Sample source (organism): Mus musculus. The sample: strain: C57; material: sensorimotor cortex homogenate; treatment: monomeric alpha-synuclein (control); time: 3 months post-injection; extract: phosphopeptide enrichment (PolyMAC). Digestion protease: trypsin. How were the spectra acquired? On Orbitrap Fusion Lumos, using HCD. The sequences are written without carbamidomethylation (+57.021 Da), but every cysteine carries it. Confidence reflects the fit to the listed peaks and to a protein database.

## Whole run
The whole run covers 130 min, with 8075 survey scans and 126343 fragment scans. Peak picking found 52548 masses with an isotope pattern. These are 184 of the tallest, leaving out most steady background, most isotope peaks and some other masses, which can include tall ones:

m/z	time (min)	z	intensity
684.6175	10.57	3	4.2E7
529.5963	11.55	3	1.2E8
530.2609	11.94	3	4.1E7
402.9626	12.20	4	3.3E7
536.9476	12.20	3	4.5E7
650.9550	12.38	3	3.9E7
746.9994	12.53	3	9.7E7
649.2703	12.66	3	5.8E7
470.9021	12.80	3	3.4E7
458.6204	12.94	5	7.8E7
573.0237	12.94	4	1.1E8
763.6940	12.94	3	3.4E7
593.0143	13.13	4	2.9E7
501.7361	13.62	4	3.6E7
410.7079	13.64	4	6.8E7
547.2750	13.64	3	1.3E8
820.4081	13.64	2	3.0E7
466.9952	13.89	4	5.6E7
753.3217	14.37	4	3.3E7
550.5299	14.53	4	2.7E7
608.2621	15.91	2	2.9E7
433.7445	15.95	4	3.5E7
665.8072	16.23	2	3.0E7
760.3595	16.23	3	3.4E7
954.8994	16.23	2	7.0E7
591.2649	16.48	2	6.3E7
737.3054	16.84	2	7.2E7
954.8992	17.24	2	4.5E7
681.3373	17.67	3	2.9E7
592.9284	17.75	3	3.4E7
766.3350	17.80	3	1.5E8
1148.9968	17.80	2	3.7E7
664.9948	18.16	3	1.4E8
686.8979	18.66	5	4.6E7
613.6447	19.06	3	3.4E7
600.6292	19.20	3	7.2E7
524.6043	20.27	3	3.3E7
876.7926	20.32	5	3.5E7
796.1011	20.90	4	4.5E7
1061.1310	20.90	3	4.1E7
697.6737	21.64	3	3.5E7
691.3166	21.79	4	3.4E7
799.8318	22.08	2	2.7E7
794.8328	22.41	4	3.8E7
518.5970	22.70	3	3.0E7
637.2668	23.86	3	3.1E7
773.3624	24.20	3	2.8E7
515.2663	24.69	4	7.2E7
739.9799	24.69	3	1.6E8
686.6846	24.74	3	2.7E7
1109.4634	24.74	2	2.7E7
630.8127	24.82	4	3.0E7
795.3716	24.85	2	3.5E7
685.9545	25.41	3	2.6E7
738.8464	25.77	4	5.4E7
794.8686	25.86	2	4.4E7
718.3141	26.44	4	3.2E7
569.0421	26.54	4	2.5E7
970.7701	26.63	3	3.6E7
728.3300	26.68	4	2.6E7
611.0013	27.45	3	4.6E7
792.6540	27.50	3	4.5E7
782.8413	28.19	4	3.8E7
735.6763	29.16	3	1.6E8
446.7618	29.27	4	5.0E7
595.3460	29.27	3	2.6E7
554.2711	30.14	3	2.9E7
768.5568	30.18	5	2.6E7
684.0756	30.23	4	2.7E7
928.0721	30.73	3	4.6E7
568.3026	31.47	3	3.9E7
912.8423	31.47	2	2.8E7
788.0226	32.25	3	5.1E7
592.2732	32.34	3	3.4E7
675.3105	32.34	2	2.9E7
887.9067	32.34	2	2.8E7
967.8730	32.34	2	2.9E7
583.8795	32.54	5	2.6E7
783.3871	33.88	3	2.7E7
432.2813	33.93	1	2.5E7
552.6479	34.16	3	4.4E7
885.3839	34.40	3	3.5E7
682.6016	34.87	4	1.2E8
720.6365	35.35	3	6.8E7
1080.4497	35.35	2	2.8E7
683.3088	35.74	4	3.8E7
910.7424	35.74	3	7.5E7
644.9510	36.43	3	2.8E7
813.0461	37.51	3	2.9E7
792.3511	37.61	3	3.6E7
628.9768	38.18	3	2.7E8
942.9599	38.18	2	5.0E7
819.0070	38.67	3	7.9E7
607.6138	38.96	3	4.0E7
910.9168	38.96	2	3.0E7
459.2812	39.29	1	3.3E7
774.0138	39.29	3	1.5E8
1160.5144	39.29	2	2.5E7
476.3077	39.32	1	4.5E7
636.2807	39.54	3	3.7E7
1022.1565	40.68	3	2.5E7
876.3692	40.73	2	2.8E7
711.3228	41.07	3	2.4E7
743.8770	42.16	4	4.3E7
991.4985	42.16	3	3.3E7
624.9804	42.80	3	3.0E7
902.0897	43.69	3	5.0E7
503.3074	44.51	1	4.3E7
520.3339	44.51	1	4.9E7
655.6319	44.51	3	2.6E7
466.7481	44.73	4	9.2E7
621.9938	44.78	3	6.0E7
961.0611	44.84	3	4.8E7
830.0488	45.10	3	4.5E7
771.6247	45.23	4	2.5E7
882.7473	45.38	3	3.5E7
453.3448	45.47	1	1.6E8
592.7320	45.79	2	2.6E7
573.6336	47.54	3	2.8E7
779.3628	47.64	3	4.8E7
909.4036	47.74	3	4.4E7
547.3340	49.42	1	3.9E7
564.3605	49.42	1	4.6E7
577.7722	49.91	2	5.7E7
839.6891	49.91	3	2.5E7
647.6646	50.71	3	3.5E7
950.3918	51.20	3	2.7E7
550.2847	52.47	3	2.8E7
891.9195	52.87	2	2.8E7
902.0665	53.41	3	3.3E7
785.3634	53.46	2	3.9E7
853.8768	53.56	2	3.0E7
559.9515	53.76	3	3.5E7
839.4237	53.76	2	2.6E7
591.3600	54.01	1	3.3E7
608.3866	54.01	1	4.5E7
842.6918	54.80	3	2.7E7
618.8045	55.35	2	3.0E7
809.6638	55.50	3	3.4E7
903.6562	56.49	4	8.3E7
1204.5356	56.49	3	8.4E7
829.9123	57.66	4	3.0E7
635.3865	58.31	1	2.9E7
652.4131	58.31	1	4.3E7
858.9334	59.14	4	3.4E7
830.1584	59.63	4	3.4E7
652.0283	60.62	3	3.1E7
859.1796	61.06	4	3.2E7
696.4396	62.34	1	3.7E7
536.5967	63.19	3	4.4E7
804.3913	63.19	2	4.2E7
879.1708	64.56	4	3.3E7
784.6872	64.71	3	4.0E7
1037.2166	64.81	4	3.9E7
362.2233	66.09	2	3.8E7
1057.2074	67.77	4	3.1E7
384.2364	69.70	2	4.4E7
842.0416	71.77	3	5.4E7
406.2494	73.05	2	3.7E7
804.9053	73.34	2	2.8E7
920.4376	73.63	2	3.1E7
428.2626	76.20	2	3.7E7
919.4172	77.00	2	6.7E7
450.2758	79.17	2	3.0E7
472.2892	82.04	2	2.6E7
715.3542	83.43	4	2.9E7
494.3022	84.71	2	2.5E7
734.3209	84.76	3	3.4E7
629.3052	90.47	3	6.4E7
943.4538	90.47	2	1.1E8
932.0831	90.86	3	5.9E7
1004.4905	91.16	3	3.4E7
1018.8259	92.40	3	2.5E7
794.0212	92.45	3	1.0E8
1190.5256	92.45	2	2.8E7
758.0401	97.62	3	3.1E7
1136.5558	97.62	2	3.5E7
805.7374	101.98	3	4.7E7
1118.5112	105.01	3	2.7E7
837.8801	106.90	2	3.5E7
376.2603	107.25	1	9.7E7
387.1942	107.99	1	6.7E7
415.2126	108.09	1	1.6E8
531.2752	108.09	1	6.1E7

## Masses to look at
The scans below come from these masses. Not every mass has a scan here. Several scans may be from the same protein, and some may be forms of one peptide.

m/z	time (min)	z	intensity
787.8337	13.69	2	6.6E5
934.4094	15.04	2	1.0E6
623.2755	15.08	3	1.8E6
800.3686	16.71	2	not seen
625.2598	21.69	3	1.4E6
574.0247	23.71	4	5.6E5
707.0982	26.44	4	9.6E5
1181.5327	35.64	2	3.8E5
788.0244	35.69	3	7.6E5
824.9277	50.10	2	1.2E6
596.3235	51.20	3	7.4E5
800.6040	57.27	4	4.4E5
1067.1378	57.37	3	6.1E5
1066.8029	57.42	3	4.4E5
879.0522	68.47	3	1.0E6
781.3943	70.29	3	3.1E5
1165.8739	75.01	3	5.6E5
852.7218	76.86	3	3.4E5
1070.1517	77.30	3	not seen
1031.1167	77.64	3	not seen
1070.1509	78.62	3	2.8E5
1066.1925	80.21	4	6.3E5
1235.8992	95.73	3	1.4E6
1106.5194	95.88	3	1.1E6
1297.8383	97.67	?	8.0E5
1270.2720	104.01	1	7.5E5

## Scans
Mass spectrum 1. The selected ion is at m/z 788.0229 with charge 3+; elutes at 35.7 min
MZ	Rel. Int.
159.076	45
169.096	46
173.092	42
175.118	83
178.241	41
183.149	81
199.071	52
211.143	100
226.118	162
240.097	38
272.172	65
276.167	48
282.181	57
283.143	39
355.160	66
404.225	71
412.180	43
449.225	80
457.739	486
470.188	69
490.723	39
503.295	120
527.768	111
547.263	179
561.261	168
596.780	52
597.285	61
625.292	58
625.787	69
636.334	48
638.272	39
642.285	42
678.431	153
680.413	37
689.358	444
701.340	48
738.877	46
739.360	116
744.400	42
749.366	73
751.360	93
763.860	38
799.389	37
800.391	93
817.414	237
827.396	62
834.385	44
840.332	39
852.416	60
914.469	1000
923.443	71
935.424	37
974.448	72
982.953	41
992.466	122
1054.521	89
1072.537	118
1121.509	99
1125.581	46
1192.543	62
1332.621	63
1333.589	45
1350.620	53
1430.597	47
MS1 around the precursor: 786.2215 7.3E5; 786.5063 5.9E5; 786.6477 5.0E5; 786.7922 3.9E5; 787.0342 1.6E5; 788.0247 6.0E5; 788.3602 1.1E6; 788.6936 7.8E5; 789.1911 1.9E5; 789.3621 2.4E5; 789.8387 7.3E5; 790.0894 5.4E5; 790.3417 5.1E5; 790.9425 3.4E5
Best match: LPAPQEDTAS(+79.97)EAGTPQGEVQTR - fairly high
Ion assignments: 159.076 = int. GT; 169.096 = int. PA; 173.092 = int. TA; 175.118 = y1; 183.149 = a2; 211.143 = b2; 226.118 = int. PQ; 276.167 = y2; 282.181 = b3; 355.160 = int. PQE; 404.225 = y3; 412.180 = int. PQGE; 449.225 = y8-NH3++; 457.739 = y8++; 470.188 = int. PQED; 503.295 = y4; 527.768 = y10-H2O++; 636.334 = b6; 689.358 = y6; 751.360 = b7; 800.391 = y7-NH3; 817.414 = y7; 852.416 = b8; 914.469 = y8; 923.443 = b9; 992.466 = b10-H3PO4; 1054.521 = y10-H2O; 1072.537 = y10; 1121.509 = b11-H3PO4; 1192.543 = b12-H3PO4; 1350.620 = b14-H3PO4; 1430.597 = b14-H2O

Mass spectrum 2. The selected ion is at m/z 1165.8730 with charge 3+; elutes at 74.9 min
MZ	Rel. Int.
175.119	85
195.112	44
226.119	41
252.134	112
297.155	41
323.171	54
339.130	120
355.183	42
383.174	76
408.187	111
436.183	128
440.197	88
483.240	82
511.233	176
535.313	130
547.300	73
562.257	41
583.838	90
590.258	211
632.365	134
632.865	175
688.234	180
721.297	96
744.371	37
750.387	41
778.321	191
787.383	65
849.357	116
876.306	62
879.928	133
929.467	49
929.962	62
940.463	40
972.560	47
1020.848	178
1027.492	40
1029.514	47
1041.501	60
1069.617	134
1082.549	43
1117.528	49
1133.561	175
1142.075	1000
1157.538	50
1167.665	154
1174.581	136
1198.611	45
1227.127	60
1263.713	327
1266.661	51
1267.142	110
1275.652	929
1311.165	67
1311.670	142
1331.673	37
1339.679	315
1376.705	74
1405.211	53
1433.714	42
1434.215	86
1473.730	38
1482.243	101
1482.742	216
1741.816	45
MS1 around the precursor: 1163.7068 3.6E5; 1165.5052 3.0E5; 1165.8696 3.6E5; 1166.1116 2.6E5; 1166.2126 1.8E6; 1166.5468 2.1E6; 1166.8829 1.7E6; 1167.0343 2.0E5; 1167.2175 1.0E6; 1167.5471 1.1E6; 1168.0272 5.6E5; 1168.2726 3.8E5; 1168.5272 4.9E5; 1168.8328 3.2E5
Best match: FPVREDLS(+79.97)DVT(+79.97)DEDTGPAQPPPPSKLPGAFR - low / FPVREDLS(+79.97)DVTDEDT(+79.97)GPAQPPPPSKLPGAFR - very low
Ion assignments (best match): 175.119 = y1; 535.313 = y10++; 547.300 = y5; 583.838 = y11++; 632.365 = y12++; 632.865 = y12++ iso1; 744.371 = b6; 972.560 = y9; 1041.501 = b9-H3PO4; 1069.617 = y10; 1263.713 = y12

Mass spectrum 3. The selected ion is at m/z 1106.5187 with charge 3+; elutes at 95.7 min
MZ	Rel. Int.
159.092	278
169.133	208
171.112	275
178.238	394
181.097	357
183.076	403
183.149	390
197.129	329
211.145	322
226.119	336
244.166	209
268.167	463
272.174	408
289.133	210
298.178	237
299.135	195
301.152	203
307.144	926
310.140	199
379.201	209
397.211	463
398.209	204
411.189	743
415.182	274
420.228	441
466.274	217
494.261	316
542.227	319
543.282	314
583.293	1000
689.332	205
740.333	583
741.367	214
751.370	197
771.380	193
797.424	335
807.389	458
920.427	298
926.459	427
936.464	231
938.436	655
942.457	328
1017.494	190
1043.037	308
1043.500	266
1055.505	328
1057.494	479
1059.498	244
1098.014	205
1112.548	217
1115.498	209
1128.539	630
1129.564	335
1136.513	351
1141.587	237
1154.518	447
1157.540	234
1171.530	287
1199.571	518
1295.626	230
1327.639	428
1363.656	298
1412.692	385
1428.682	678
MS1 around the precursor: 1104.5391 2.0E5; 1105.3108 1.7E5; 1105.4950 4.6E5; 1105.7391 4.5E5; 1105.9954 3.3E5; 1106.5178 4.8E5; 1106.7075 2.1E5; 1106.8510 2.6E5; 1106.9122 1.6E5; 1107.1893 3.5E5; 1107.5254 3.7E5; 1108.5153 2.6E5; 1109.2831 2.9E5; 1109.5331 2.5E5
Best match: (+42.01)-SALT(+79.97)PPTDMPTPTTDKITQAAMETIYLCK - fairly high / (+42.01)-S(+79.97)ALTPPTDMPTPTTDKITQAAMETIYLCK - very low
Ion assignments (best match): 183.076 = b2-H2O; 289.133 = y2-H2O; 301.152 = int. TQA; 307.144 = y2; 397.211 = b4-H3PO4; 411.189 = int. PPTD; 415.182 = int. PTTD; 420.228 = y3; 494.261 = b5-H3PO4; 542.227 = int. PPTDM; 583.293 = y4; 771.380 = y13++; 797.424 = y6; 807.389 = b8-H3PO4; 926.459 = y7; 938.436 = b9-H3PO4; 1057.494 = y8; 1128.539 = y9; 1136.513 = b11-H3PO4; 1141.587 = y20++; 1199.571 = y10; 1327.639 = y11; 1363.656 = y24++; 1428.682 = y12

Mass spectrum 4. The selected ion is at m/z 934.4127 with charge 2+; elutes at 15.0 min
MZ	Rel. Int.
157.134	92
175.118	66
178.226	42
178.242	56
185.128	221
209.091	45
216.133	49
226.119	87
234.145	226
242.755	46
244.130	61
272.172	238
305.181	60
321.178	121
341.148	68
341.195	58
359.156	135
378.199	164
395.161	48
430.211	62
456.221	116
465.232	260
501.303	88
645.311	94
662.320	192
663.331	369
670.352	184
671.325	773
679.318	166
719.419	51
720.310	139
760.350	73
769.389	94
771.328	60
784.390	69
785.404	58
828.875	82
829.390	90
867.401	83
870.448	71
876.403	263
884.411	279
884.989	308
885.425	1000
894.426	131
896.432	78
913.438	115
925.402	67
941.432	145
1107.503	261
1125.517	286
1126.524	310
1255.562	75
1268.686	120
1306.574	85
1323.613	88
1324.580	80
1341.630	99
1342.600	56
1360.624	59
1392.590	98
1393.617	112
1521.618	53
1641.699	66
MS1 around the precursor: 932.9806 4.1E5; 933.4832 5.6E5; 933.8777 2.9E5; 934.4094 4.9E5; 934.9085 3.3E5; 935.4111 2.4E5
Best match: IAEDPSRDGPS(+79.97)PTSGSSK - fairly high
Ion assignments: 157.134 = a2; 185.128 = b2; 216.133 = y2-H2O; 234.145 = y2; 321.178 = y3; 341.195 = int. PSR; 378.199 = y4; 456.221 = int. DPSR; 465.232 = y5; 663.331 = y7; 671.325 = y14-H3PO4++; 720.310 = y14++; 769.389 = b7; 828.875 = y17-H3PO4++; 884.411 = b8; 885.425 = p-H3PO4++; 913.438 = a9; 925.402 = p-H2O++; 941.432 = b9; 1107.503 = b11-H3PO4; 1341.630 = y14-H3PO4

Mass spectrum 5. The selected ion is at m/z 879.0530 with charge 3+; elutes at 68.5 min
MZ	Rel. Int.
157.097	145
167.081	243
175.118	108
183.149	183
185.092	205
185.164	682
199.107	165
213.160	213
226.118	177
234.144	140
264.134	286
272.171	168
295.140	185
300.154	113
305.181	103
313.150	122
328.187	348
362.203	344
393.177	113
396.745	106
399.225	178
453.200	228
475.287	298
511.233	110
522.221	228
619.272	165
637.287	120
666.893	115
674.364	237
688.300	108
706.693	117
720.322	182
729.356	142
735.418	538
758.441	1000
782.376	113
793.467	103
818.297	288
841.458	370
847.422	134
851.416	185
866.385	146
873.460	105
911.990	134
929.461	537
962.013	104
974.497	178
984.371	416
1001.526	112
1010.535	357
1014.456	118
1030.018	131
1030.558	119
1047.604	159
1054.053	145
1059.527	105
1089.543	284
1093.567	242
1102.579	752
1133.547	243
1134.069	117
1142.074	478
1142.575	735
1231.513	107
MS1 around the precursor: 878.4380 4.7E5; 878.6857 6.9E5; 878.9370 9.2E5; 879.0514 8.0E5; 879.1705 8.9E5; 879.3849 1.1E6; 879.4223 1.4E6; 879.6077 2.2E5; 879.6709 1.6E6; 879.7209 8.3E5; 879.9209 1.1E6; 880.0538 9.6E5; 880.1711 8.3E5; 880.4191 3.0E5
Best match: LVDAICDKMSDS(+79.97)MDTDPSVLGASK - medium / LVDAICDKMS(+79.97)DSMDTDPSVLGASK - very low
Ion assignments (best match): 185.164 = a2; 213.160 = b2; 234.144 = y2; 300.154 = int. DAI; 305.181 = y3; 328.187 = b3; 362.203 = y4; 399.225 = b4; 475.287 = y5; 758.441 = y8; 873.460 = y9; 1089.543 = y11

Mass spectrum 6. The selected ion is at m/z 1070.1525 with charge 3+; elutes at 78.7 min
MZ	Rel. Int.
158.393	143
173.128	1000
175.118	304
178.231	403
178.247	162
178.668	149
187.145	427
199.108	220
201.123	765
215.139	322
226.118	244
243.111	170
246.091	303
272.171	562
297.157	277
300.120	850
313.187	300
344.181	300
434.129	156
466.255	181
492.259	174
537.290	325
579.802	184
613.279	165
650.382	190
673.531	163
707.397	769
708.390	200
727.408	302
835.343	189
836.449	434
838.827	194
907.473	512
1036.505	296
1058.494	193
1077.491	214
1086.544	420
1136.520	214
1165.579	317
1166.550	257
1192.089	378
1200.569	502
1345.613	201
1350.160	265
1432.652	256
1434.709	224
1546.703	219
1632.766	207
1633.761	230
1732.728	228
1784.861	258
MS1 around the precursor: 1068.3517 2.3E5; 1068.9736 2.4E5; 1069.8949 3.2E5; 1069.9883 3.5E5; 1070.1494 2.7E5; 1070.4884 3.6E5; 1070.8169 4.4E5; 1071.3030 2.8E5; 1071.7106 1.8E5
Best match: SLLPS(+79.97)DPMPSKNIS(+79.97)LSSEEEAEGLAGHPR - very low / SLLPS(+79.97)DPMPSKNISLS(+79.97)SEEEAEGLAGHPR - very low / SLLPS(+79.97)DPMPS(+79.97)KNISLSSEEEAEGLAGHPR - very low / SLLPSDPMPS(+79.97)KNIS(+79.97)LSSEEEAEGLAGHPR - very low
Ion assignments (best match): 173.128 = a2; 175.118 = y1; 201.123 = b2; 272.171 = y2; 313.187 = int. PSK; 466.255 = y4; 537.290 = y5; 650.382 = y6; 707.397 = y7; 836.449 = y8; 907.473 = y9; 1036.505 = y10; 1165.579 = y11

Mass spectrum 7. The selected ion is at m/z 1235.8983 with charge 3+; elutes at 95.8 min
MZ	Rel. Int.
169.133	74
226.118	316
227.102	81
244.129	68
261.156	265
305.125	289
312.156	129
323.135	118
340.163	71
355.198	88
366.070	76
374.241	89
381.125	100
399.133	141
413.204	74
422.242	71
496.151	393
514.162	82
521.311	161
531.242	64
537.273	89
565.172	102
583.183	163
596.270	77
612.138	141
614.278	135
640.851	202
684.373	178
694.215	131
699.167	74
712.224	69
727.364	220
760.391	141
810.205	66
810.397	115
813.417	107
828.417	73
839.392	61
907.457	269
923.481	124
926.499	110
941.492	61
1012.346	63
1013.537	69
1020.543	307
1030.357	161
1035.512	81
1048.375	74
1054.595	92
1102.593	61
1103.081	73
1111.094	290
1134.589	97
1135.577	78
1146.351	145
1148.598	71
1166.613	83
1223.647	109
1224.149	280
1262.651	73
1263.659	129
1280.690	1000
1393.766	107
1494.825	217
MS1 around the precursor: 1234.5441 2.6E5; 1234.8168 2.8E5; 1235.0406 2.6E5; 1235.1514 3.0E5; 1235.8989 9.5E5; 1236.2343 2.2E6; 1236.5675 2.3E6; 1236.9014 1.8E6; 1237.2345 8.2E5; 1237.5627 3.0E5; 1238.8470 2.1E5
Best match: (-17.03)-QSS(+79.97)MDSEGNFNPQPVDTSNITIPEKLEYFINK - low / (-17.03)-QS(+79.97)SMDSEGNFNPQPVDTSNITIPEKLEYFINK - low
Ion assignments (best match): 226.118 = int. PQ; 227.102 = int. PE; 244.129 = y2-NH3; 261.156 = y2; 312.156 = int. PVD; 340.163 = int. NPQ; 355.198 = int. PEK; 366.070 = b3; 374.241 = y3; 399.133 = b4-H3PO4; 413.204 = int. PVDT; 422.242 = int. PQPV; 514.162 = b5-H3PO4; 521.311 = y4; 612.138 = b5; 614.278 = int. PVDTSN; 640.851 = y10++; 684.373 = y5; 699.167 = b6; 760.391 = int. PEKLEY; 810.205 = b7-H2O; 813.417 = y6; 926.499 = y7; 1048.375 = b10-H3PO4; 1054.595 = y8; 1111.094 = y19++; 1146.351 = b10; 1166.613 = y9-NH3; 1223.647 = y21++; 1224.149 = y21++ iso1; 1263.659 = y10-NH3; 1280.690 = y10; 1393.766 = y11; 1494.825 = y12

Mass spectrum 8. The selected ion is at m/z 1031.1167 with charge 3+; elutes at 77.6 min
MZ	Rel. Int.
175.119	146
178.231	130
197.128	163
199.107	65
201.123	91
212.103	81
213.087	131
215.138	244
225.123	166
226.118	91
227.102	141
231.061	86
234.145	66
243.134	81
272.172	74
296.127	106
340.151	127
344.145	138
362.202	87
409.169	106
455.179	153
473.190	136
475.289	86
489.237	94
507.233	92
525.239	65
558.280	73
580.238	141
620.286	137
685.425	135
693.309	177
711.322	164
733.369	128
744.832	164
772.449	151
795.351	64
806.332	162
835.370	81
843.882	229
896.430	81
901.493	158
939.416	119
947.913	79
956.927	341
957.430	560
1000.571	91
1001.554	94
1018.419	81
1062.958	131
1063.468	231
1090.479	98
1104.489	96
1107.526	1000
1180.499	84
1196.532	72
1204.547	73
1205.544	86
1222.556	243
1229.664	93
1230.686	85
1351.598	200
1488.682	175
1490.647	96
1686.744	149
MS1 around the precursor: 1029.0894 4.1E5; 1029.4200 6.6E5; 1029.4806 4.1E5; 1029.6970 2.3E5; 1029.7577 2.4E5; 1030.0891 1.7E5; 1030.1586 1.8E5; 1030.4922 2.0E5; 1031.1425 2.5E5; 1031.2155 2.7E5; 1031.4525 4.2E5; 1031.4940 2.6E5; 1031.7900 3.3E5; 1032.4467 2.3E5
Best match: ELDDISLT(+79.97)PDPEPTHEDPNYLMANER - fairly high
Ion assignments: 175.119 = y1; 199.107 = int. PT; 201.123 = int. IS; 212.103 = int. PN; 213.087 = int. PD; 215.138 = a2; 225.123 = b2-H2O; 227.102 = int. PE; 231.061 = int. DD; 243.134 = b2; 340.151 = b3-H2O; 344.145 = int. LDD; 455.179 = b4-H2O; 473.190 = b4; 489.237 = y4; 580.238 = int. PTHED; 620.286 = y5; 733.369 = y6; 744.832 = y12++; 795.351 = y13++; 835.370 = y14-NH3++; 843.882 = y14++; 896.430 = y7; 947.913 = y16-H2O++; 956.927 = y16++; 957.430 = y16++ iso1; 1062.958 = y18++; 1063.468 = y18++ iso1; 1104.489 = y19-H3PO4++; 1107.526 = y9; 1204.547 = y10-H2O; 1205.544 = y10-NH3; 1222.556 = y10; 1351.598 = y11; 1686.744 = y14

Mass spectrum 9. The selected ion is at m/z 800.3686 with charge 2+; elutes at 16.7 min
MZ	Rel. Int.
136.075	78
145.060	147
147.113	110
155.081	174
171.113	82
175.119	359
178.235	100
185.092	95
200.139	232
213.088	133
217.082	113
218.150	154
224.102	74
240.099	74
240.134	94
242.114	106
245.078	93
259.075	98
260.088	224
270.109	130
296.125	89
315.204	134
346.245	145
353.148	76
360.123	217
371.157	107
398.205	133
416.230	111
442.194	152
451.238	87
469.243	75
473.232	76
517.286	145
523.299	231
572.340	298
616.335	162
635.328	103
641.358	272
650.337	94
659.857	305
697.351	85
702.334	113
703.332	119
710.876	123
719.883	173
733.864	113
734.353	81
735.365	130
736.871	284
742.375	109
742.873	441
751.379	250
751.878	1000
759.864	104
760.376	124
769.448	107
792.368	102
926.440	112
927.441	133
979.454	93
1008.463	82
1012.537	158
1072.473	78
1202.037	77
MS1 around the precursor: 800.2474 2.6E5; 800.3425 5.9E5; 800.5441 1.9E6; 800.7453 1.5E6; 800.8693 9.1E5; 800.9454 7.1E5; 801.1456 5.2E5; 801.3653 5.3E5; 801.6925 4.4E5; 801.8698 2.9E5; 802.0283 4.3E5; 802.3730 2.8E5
Best match: DPGKAT(+79.97)QGT(+79.97)LRPAK - low
Ion assignments: 147.113 = y1; 185.092 = a2; 200.139 = y2-H2O; 213.088 = b2; 218.150 = y2; 242.114 = a3; 270.109 = b3; 315.204 = y3; 398.205 = b4; 469.243 = b5; 751.379 = p-H3PO4++

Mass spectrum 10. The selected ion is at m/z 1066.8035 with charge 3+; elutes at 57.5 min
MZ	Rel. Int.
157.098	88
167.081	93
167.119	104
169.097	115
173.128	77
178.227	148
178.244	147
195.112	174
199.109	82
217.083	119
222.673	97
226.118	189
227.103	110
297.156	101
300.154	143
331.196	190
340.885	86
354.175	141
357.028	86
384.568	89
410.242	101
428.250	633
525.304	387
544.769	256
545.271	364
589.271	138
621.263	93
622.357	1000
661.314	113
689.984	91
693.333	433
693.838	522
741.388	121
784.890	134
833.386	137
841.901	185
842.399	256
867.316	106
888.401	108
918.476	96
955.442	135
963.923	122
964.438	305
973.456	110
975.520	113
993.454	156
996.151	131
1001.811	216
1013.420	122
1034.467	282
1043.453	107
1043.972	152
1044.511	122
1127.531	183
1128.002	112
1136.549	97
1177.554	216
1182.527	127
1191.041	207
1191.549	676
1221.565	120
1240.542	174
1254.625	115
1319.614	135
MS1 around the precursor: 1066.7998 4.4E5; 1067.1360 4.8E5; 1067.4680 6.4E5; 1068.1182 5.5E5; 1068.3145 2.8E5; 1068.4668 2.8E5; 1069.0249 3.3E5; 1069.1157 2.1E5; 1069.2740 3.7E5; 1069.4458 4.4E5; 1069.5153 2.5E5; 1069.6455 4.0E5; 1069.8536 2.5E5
Best match: MGRFPVREDLS(+79.97)DVT(+79.97)DEDTGPAQPPPPSK - medium / MGRFPVREDLS(+79.97)DVTDEDT(+79.97)GPAQPPPPSK - very low
Ion assignments (best match): 157.098 = y3-H2O++; 226.118 = int. GPA; 297.156 = int. PAQ; 331.196 = y3; 354.175 = int. GPAQ; 410.242 = y4-H2O; 428.250 = y4; 525.304 = y5; 544.769 = b9++; 622.357 = y6; 693.333 = b12-H3PO4++; 693.838 = b12-H3PO4++ iso1; 975.520 = y10

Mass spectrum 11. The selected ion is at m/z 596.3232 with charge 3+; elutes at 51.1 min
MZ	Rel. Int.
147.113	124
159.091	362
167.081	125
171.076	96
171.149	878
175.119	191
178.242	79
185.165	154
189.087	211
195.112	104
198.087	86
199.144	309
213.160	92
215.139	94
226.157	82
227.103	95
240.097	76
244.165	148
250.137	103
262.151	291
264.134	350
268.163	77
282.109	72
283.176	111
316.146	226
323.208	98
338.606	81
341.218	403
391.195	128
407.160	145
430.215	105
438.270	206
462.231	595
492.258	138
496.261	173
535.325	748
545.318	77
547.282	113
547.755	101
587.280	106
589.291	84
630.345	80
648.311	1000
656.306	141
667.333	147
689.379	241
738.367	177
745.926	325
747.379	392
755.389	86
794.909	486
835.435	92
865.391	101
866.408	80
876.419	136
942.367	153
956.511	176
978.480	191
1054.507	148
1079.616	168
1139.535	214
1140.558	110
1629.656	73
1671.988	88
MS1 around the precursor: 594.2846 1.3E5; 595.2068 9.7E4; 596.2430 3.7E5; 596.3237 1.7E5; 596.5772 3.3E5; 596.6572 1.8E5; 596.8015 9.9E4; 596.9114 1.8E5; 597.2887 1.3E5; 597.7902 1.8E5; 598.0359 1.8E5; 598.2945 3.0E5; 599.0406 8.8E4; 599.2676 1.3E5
Best match: VVITQS(+79.97)PGKYVPPPPK - fairly high / VVIT(+79.97)QSPGKYVPPPPK - very low
Ion assignments (best match): 147.113 = y1; 171.149 = a2; 199.144 = b2; 226.157 = y2-H2O; 244.165 = y2; 268.163 = y5++; 283.176 = int. PGK; 323.208 = y3-H2O; 341.218 = y3; 438.270 = y4; 535.325 = y5; 689.379 = y13-H3PO4++; 738.367 = y13++; 745.926 = y14-H3PO4++; 794.909 = y14++; 835.435 = y15-H2O++; 1079.616 = y10

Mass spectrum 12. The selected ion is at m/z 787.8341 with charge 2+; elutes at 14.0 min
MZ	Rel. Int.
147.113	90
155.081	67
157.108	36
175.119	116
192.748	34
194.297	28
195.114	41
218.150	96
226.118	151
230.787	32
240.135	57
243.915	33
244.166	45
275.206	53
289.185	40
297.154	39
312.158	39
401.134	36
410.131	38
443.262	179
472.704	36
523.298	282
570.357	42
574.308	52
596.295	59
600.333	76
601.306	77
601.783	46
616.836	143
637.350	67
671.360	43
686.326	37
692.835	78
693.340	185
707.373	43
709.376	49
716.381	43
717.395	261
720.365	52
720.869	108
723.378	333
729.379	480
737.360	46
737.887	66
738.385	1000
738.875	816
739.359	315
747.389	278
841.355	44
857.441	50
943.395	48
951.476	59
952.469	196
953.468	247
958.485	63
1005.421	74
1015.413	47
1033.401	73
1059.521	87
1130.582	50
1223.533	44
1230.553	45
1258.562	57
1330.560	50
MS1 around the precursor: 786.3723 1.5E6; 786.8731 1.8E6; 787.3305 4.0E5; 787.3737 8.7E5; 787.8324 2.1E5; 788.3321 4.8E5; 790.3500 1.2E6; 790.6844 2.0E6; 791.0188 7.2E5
Best match: not identified

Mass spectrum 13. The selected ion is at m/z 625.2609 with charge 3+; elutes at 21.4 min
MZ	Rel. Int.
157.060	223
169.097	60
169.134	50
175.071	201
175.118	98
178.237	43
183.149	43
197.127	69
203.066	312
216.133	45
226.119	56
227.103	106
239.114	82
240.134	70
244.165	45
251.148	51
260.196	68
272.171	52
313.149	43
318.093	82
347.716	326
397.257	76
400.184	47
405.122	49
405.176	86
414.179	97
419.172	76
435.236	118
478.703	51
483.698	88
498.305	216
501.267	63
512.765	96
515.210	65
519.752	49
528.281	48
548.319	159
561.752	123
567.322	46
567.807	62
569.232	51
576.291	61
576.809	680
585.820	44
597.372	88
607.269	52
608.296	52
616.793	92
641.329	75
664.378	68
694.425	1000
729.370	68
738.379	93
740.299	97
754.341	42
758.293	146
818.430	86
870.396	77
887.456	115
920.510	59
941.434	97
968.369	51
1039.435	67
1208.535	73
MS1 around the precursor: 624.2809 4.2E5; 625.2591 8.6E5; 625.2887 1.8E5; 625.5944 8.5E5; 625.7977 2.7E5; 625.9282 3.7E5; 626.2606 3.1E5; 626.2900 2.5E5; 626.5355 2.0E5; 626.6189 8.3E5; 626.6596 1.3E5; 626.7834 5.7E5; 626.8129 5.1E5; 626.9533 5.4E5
Best match: SDDSKS(+79.97)SS(+79.97)PEPVTHLK - very low / SDDSKSS(+79.97)S(+79.97)PEPVTHLK - very low / SDDS(+79.97)KSSS(+79.97)PEPVTHLK - very low / SDDSKS(+79.97)S(+79.97)SPEPVTHLK - very low
Ion assignments (best match): 175.071 = a2; 203.066 = b2; 260.196 = y2; 318.093 = b3; 347.716 = y6++; 397.257 = y3; 405.122 = b4; 435.236 = int. PVTH; 498.305 = y4; 515.210 = b5-H2O; 548.319 = int. PVTHL; 597.372 = y5; 694.425 = y6; 920.510 = y8

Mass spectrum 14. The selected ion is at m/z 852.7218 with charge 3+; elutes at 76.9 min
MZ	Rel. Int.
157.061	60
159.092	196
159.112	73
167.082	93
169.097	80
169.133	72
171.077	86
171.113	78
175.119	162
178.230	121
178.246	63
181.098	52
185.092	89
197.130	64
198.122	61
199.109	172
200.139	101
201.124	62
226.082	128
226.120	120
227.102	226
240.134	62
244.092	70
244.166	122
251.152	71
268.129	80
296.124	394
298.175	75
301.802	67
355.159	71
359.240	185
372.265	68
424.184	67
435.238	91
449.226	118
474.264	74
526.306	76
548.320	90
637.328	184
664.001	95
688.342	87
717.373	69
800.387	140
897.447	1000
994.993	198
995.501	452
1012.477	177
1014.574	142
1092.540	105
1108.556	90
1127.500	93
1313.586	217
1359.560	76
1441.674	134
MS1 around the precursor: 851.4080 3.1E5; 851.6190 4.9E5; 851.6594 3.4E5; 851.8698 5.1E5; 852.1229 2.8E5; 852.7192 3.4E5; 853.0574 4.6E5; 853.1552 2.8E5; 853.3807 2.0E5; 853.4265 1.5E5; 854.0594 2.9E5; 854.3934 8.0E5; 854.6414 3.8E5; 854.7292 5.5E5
Best match: SSS(+79.97)PEPVTHLKWDDPYYDIAR - low / SS(+79.97)SPEPVTHLKWDDPYYDIAR - very low / S(+79.97)SSPEPVTHLKWDDPYYDIAR - very low
Ion assignments (best match): 157.061 = b2-H2O; 159.092 = immonium W; 169.133 = int. PV-CO; 175.119 = y1; 197.130 = int. PV; 199.109 = int. PE-CO; 201.124 = int. VT; 227.102 = int. PE; 244.092 = b3-H3PO4; 251.152 = int. HL; 298.175 = int. PVT; 359.240 = y3; 424.184 = int. PYY; 435.238 = int. PVTH; 449.226 = y7++; 474.264 = y4; 548.320 = int. PVTHL; 637.328 = y5; 800.387 = y6; 897.447 = y7; 994.993 = y16++; 995.501 = y16++ iso1; 1012.477 = y8; 1127.500 = y9; 1313.586 = y10; 1441.674 = y11

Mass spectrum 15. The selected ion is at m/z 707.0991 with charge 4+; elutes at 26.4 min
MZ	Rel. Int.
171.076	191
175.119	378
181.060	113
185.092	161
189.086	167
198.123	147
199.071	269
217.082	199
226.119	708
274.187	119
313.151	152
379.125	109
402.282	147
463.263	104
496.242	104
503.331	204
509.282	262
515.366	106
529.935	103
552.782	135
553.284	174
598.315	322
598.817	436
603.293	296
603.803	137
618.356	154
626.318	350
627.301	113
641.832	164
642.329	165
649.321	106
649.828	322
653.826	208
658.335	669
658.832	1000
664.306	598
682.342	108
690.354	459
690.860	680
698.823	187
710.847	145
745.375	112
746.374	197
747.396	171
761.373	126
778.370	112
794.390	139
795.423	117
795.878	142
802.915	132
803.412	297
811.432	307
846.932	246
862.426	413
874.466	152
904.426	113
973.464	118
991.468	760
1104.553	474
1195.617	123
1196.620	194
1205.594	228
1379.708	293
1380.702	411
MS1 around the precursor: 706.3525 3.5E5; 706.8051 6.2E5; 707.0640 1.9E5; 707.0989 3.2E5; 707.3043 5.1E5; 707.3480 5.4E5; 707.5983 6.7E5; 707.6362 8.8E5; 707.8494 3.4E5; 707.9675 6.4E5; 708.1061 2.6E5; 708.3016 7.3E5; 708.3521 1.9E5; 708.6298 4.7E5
Best match: AVKDTLS(+79.97)NPQSPQPSPYNSPKPQHK - low / AVKDT(+79.97)LSNPQSPQPSPYNSPKPQHK - very low / AVKDTLSNPQS(+79.97)PQPSPYNSPKPQHK - very low
Ion assignments (best match): 509.282 = y4; 598.315 = y10++; 598.817 = y10++ iso1; 641.832 = y11++; 642.329 = y11++ iso1; 690.354 = y12++; 690.860 = y12++ iso1; 745.375 = y13-H2O++; 794.390 = y14-NH3++; 802.915 = y14++; 811.432 = b8-H3PO4; 1195.617 = y10; 1379.708 = y12; 1380.702 = y12 iso1

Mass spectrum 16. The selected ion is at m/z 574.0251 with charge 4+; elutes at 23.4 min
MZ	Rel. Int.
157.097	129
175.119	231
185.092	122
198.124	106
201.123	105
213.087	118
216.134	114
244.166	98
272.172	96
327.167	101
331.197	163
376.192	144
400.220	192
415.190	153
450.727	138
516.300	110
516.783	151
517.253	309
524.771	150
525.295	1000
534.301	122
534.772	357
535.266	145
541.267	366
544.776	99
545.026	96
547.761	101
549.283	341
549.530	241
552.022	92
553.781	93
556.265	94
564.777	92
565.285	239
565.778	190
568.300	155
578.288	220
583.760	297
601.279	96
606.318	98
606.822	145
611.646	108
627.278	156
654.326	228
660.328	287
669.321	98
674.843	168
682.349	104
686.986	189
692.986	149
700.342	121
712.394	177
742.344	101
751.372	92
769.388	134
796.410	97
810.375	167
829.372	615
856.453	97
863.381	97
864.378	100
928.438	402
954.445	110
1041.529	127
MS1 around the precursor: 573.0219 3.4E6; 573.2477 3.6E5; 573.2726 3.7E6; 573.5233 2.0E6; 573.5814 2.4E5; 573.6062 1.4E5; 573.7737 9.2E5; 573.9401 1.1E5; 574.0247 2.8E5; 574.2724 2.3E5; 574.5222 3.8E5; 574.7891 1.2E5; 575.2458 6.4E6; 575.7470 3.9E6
Best match: SLS(+79.97)CRPPM(+15.99)VKLVCPADNPR - medium / S(+79.97)LSCRPPM(+15.99)VKLVCPADNPR - very low
Ion assignments (best match): 175.119 = y1; 201.123 = b2; 272.172 = y2; 415.190 = y7++; 549.530 = p-H3PO4++++; 669.321 = y6; 796.410 = y14-H2O++; 829.372 = y7; 928.438 = y8; 954.445 = b16++; 1041.529 = y9

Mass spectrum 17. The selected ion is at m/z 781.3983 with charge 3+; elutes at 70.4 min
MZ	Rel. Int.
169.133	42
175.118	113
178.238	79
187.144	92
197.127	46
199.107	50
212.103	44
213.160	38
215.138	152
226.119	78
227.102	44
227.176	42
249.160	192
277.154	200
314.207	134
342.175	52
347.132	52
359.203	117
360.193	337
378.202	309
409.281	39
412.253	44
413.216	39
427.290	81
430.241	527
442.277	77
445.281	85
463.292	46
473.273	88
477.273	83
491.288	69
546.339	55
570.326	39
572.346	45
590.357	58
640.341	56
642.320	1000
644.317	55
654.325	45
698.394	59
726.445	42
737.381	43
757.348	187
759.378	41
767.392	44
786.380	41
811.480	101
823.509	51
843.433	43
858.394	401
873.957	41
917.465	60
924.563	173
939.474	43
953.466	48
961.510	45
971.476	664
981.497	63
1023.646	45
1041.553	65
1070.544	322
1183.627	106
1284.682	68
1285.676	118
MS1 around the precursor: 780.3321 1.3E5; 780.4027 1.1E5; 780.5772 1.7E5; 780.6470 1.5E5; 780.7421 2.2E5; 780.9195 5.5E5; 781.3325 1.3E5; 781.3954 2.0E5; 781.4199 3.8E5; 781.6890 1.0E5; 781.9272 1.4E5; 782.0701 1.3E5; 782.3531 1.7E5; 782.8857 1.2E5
Best match: VASIQS(+79.97)EPGQQNVLLQQPLGR - low / VAS(+79.97)IQSEPGQQNVLLQQPLGR - very low
Ion assignments (best match): 175.118 = y1; 277.154 = y5-NH3++; 442.277 = y4; 570.326 = y5; 698.394 = y6; 811.480 = y7; 924.563 = y8; 1023.646 = y9
Probably mixed in: LYTLVLTDPDAPSR (2+, m/z 780.92): 359.203 = y3; 378.202 = b3; 430.241 = y4; 491.288 = b4; 590.357 = b5; 642.320 = y6; 757.348 = y7; 858.394 = y8; 971.476 = y9; 1070.544 = y10; 1183.627 = y11; 1284.682 = y12

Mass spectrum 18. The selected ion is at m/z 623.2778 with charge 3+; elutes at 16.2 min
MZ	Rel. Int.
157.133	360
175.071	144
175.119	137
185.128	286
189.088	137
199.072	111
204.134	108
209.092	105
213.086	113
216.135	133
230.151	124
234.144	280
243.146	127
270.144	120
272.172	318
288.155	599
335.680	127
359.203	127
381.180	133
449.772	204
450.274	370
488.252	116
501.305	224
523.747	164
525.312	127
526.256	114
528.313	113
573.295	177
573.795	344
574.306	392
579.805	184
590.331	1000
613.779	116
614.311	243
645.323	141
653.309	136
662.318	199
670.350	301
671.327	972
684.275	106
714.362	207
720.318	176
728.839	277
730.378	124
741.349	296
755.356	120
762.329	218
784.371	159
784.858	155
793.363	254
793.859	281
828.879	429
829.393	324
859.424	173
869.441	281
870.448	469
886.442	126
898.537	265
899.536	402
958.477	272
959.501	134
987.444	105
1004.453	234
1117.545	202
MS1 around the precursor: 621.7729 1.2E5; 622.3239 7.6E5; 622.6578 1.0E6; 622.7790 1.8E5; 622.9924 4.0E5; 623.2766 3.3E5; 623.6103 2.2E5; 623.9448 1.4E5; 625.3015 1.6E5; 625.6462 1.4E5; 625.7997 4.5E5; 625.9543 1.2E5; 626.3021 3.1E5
Best match: IAEDPSRDGPSPTSGS(+79.97)SK - very low / IAEDPSRDGPSPTSGSS(+79.97)K - very low / IAEDPSRDGPS(+79.97)PTSGSSK - very low / IAEDPSRDGPSPTS(+79.97)GSSK - very low
Ion assignments (best match): 157.133 = a2; 185.128 = b2; 216.135 = y2-H2O; 234.144 = y2; 526.256 = b5; 645.323 = y7-H3PO4; 653.309 = b13-H2O++; 662.318 = b13++; 671.327 = y14-H3PO4++; 720.318 = y14++; 728.839 = y15-H3PO4++; 793.363 = y16-H3PO4++; 793.859 = y16-H3PO4++ iso1; 828.879 = y17-H3PO4++; 886.442 = y10-H3PO4

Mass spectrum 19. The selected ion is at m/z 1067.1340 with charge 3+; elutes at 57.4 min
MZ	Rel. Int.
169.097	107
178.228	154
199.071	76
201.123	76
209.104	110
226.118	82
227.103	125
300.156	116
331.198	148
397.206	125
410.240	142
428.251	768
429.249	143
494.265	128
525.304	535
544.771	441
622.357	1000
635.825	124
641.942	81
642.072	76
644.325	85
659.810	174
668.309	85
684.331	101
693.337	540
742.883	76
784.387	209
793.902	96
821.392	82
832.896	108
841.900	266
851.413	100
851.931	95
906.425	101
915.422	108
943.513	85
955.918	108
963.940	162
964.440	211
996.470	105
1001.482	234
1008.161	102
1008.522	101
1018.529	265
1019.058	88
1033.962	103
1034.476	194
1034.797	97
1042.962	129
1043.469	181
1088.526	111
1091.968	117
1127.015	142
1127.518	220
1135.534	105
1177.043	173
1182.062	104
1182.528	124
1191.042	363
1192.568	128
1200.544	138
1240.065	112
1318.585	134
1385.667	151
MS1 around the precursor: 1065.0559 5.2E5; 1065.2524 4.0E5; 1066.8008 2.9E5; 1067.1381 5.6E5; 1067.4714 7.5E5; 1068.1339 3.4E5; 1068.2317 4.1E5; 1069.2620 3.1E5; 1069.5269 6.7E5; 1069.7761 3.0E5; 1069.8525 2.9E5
Best match: MGRFPVREDLS(+79.97)DVTDEDT(+79.97)GPAQPPPPSK picked at isotope +1 - medium / MGRFPVREDLS(+79.97)DVT(+79.97)DEDTGPAQPPPPSK picked at isotope +1 - very low
Ion assignments (best match): 226.118 = int. GPA; 331.198 = y3; 410.240 = y4-H2O; 428.251 = y4; 525.304 = y5; 544.771 = b9++; 622.357 = y6; 635.825 = b11-H3PO4++; 693.337 = b12-H3PO4++; 915.422 = b16-H3PO4++; 1088.526 = b9; 1091.968 = b19-H3PO4++; 1385.667 = b12-H3PO4

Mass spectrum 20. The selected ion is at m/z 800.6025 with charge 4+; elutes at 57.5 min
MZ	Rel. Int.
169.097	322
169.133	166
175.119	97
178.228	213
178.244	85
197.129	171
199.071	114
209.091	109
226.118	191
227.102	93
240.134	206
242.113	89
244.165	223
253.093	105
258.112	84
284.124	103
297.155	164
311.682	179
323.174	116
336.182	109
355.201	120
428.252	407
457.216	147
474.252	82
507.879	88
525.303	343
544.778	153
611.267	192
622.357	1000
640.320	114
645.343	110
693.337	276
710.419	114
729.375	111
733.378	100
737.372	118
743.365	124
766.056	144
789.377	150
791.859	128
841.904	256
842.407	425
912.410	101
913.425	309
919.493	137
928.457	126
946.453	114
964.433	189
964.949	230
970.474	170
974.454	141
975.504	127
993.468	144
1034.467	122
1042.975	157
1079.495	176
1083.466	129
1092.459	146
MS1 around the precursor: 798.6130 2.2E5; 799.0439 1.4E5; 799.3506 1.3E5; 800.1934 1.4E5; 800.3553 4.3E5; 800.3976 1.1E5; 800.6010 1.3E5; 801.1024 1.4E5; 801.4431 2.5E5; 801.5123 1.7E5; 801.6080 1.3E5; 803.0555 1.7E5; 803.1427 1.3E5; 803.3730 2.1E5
Best match: MGRFPVREDLS(+79.97)DVTDEDT(+79.97)GPAQPPPPSK picked at isotope +1 - low / MGRFPVREDLS(+79.97)DVTDEDT(+79.97)GPAQ(+0.98)PPPPSK - very low / MGRFPVREDLS(+79.97)DVT(+79.97)DEDTGPAQPPPPSK picked at isotope +1 - very low
Ion assignments (best match): 226.118 = int. GPA; 297.155 = int. PAQ; 311.682 = y6++; 323.174 = int. QPP; 428.252 = y4; 525.303 = y5; 622.357 = y6; 693.337 = b12-H3PO4++; 791.859 = b13++

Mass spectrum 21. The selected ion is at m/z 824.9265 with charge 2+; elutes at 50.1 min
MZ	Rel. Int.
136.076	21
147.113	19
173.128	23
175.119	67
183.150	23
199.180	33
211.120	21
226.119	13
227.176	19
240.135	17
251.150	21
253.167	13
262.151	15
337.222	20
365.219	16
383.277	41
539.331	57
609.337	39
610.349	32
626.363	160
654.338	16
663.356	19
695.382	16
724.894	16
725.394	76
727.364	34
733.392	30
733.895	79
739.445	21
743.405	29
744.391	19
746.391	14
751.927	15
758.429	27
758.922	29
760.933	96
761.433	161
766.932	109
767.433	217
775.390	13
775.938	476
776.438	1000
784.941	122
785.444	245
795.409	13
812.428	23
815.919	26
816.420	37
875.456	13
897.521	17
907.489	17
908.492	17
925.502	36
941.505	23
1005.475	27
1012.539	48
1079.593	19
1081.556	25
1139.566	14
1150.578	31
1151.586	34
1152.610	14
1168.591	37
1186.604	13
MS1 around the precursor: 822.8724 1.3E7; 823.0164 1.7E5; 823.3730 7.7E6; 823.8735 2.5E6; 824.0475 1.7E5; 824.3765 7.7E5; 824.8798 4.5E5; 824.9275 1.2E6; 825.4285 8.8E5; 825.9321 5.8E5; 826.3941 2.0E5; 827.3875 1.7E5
Best match: LLRSS(+79.97)ADSLPGPISR - medium / LLRS(+79.97)SADSLPGPISR - very low
Ion assignments (best match): 175.119 = y1; 199.180 = a2; 227.176 = b2; 262.151 = y2; 365.219 = int. LPGP; 383.277 = b3; 539.331 = b5-H3PO4; 609.337 = y6-NH3; 626.363 = y6; 725.394 = b7-H3PO4; 739.445 = y7; 775.938 = p-H3PO4++; 812.428 = b8-H3PO4; 815.919 = p-H2O++; 816.420 = p-H2O++ iso1; 925.502 = b9-H3PO4; 941.505 = y9; 1005.475 = b9-H2O; 1012.539 = y10; 1079.593 = b11-H3PO4; 1081.556 = y11-H3PO4; 1168.591 = y12-H3PO4

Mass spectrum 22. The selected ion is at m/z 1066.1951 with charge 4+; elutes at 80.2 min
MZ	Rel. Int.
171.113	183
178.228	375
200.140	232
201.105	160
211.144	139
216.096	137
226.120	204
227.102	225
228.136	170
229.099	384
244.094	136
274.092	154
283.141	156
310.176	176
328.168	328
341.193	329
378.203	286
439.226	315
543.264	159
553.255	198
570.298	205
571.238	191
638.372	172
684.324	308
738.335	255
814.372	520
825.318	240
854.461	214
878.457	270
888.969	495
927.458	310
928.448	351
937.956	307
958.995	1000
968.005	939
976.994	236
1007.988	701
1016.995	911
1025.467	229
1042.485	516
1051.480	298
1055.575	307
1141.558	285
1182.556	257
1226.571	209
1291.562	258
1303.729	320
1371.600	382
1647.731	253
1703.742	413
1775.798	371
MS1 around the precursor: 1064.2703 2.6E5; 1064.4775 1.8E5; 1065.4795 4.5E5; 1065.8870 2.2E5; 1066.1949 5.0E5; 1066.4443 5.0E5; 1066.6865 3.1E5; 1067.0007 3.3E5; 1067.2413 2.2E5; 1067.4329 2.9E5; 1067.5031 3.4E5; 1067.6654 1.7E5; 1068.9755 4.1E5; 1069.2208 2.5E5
Best match: VGAKGPQQDS(+79.97)DS(+79.97)DDGEALGGNPMVAGFQDDVDIEDQTHGK picked at isotope +2 - medium
Ion assignments: 200.140 = a3; 228.136 = b3; 283.141 = int. GPQ; 328.168 = int. PMV; 341.193 = y3; 570.298 = y5; 638.372 = b7; 814.372 = y7; 927.458 = y8; 1025.467 = y9-NH3; 1042.485 = y9; 1051.480 = y19++; 1141.558 = y10; 1371.600 = y12; 1703.742 = y15

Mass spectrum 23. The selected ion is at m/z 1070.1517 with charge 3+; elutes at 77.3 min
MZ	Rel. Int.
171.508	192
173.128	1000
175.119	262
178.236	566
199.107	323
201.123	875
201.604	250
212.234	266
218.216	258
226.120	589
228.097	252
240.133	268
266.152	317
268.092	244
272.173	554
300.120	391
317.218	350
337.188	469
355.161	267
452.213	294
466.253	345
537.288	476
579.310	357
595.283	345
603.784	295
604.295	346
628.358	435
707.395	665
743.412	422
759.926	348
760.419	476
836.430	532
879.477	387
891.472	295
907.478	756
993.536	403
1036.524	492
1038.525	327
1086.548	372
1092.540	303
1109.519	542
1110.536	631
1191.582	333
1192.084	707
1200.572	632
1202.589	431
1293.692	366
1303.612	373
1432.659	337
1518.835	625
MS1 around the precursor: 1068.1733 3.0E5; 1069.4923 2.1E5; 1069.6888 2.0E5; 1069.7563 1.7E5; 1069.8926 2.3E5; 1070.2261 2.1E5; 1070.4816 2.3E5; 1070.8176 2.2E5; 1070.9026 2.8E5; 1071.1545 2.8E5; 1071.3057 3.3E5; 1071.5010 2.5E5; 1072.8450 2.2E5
Best match: SLLPS(+79.97)DPMPSKNIS(+79.97)LSSEEEAEGLAGHPR - very low / SLLPSDPMPS(+79.97)KNIS(+79.97)LSSEEEAEGLAGHPR - very low / SLLPSDPMPSKNIS(+79.97)LSS(+79.97)EEEAEGLAGHPR - very low / SLLPSDPMPSKNIS(+79.97)LS(+79.97)SEEEAEGLAGHPR - very low
Ion assignments (best match): 173.128 = a2; 175.119 = y1; 201.123 = b2; 272.173 = y2; 466.253 = y4; 537.288 = y5; 707.395 = y7; 836.430 = y8; 907.478 = y9; 1036.524 = y10

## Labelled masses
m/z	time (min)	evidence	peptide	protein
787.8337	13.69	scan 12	unlabelled	-
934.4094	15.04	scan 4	IAEDPSRDGPS(+79.97)PTSGSSK	Ryr2
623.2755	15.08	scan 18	IAEDPSRDGPSPTSGS(+79.97)SK (site uncertain)	Ryr2
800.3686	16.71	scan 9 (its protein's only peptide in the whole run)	DPGKAT(+79.97)QGT(+79.97)LRPAK (uncertain)	Amotl2, if the peptide is right (rests on one peptide)
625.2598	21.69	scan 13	SDDSKS(+79.97)SS(+79.97)PEPVTHLK (site uncertain)	Arhgap1
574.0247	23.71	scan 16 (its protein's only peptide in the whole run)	SLS(+79.97)CRPPM(+15.99)VKLVCPADNPR (site uncertain)	Vwf (rests on one peptide)
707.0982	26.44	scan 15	AVKDTLS(+79.97)NPQSPQPSPYNSPKPQHK (site uncertain)	Nedd4l
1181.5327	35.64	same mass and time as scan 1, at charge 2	LPAPQEDTAS(+79.97)EAGTPQGEVQTR	Raly
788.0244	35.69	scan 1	LPAPQEDTAS(+79.97)EAGTPQGEVQTR	Raly
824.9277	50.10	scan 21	LLRSS(+79.97)ADSLPGPISR (site uncertain)	Ncoa5
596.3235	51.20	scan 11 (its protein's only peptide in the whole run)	VVITQS(+79.97)PGKYVPPPPK (site uncertain)	Tmem185b (rests on one peptide)
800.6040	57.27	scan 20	MGRFPVREDLS(+79.97)DVTDEDT(+79.97)GPAQPPPPSK picked at isotope +1 (modification uncertain)	Rabl6
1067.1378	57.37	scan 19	MGRFPVREDLS(+79.97)DVTDEDT(+79.97)GPAQPPPPSK picked at isotope +1 (site uncertain)	Rabl6
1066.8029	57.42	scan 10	MGRFPVREDLS(+79.97)DVT(+79.97)DEDTGPAQPPPPSK (site uncertain)	Rabl6
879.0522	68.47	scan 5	LVDAICDKMSDS(+79.97)MDTDPSVLGASK (site uncertain)	Rab3b
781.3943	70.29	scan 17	VASIQS(+79.97)EPGQQNVLLQQPLGR (site uncertain)	Unc80
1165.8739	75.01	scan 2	FPVREDLS(+79.97)DVT(+79.97)DEDTGPAQPPPPSKLPGAFR (site uncertain)	Rabl6
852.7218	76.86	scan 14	SSS(+79.97)PEPVTHLKWDDPYYDIAR (site uncertain)	Arhgap1
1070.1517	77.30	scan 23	SLLPS(+79.97)DPMPSKNIS(+79.97)LSSEEEAEGLAGHPR (only a guess)	Rabl6, if the peptide is right
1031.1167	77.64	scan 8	ELDDISLT(+79.97)PDPEPTHEDPNYLMANER	Rufy3
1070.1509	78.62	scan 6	SLLPS(+79.97)DPMPSKNIS(+79.97)LSSEEEAEGLAGHPR (only a guess)	Rabl6, if the peptide is right
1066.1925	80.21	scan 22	VGAKGPQQDS(+79.97)DS(+79.97)DDGEALGGNPMVAGFQDDVDIEDQTHGK picked at isotope +2 (uncertain)	Rabl6, if the peptide is right
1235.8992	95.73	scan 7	(-17.03)-QSS(+79.97)MDSEGNFNPQPVDTSNITIPEKLEYFINK (site uncertain)	Ryr2
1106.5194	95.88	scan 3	(+42.01)-SALT(+79.97)PPTDMPTPTTDKITQAAMETIYLCK (site uncertain)	Rufy3
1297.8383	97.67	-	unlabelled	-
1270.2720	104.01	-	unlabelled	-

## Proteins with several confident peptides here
- Scans 2, 10, 19 and 20: 2 peptides of Rab-like protein 6 (Rabl6, Q5U3K5). These scans cover residues 584-617 of its 725 residues. Scans 6, 22 and 23 may belong here too.
- Scans 3 and 8: 2 peptides of Protein RUFY3 (Rufy3, Q9D394). These scans cover residues 2-30 and 44-69 of its 469 residues.
- Scans 4, 7 and 18: 2 peptides of Ryanodine receptor 2 (Ryr2, E9Q401). These scans cover residues 2352-2369 and 2691-2722 of its 4966 residues.
- Scans 13 and 14: 2 peptides of Rho GTPase-activating protein 1 (Arhgap1, Q5FWK3). These scans cover residues 44-69 of its 439 residues.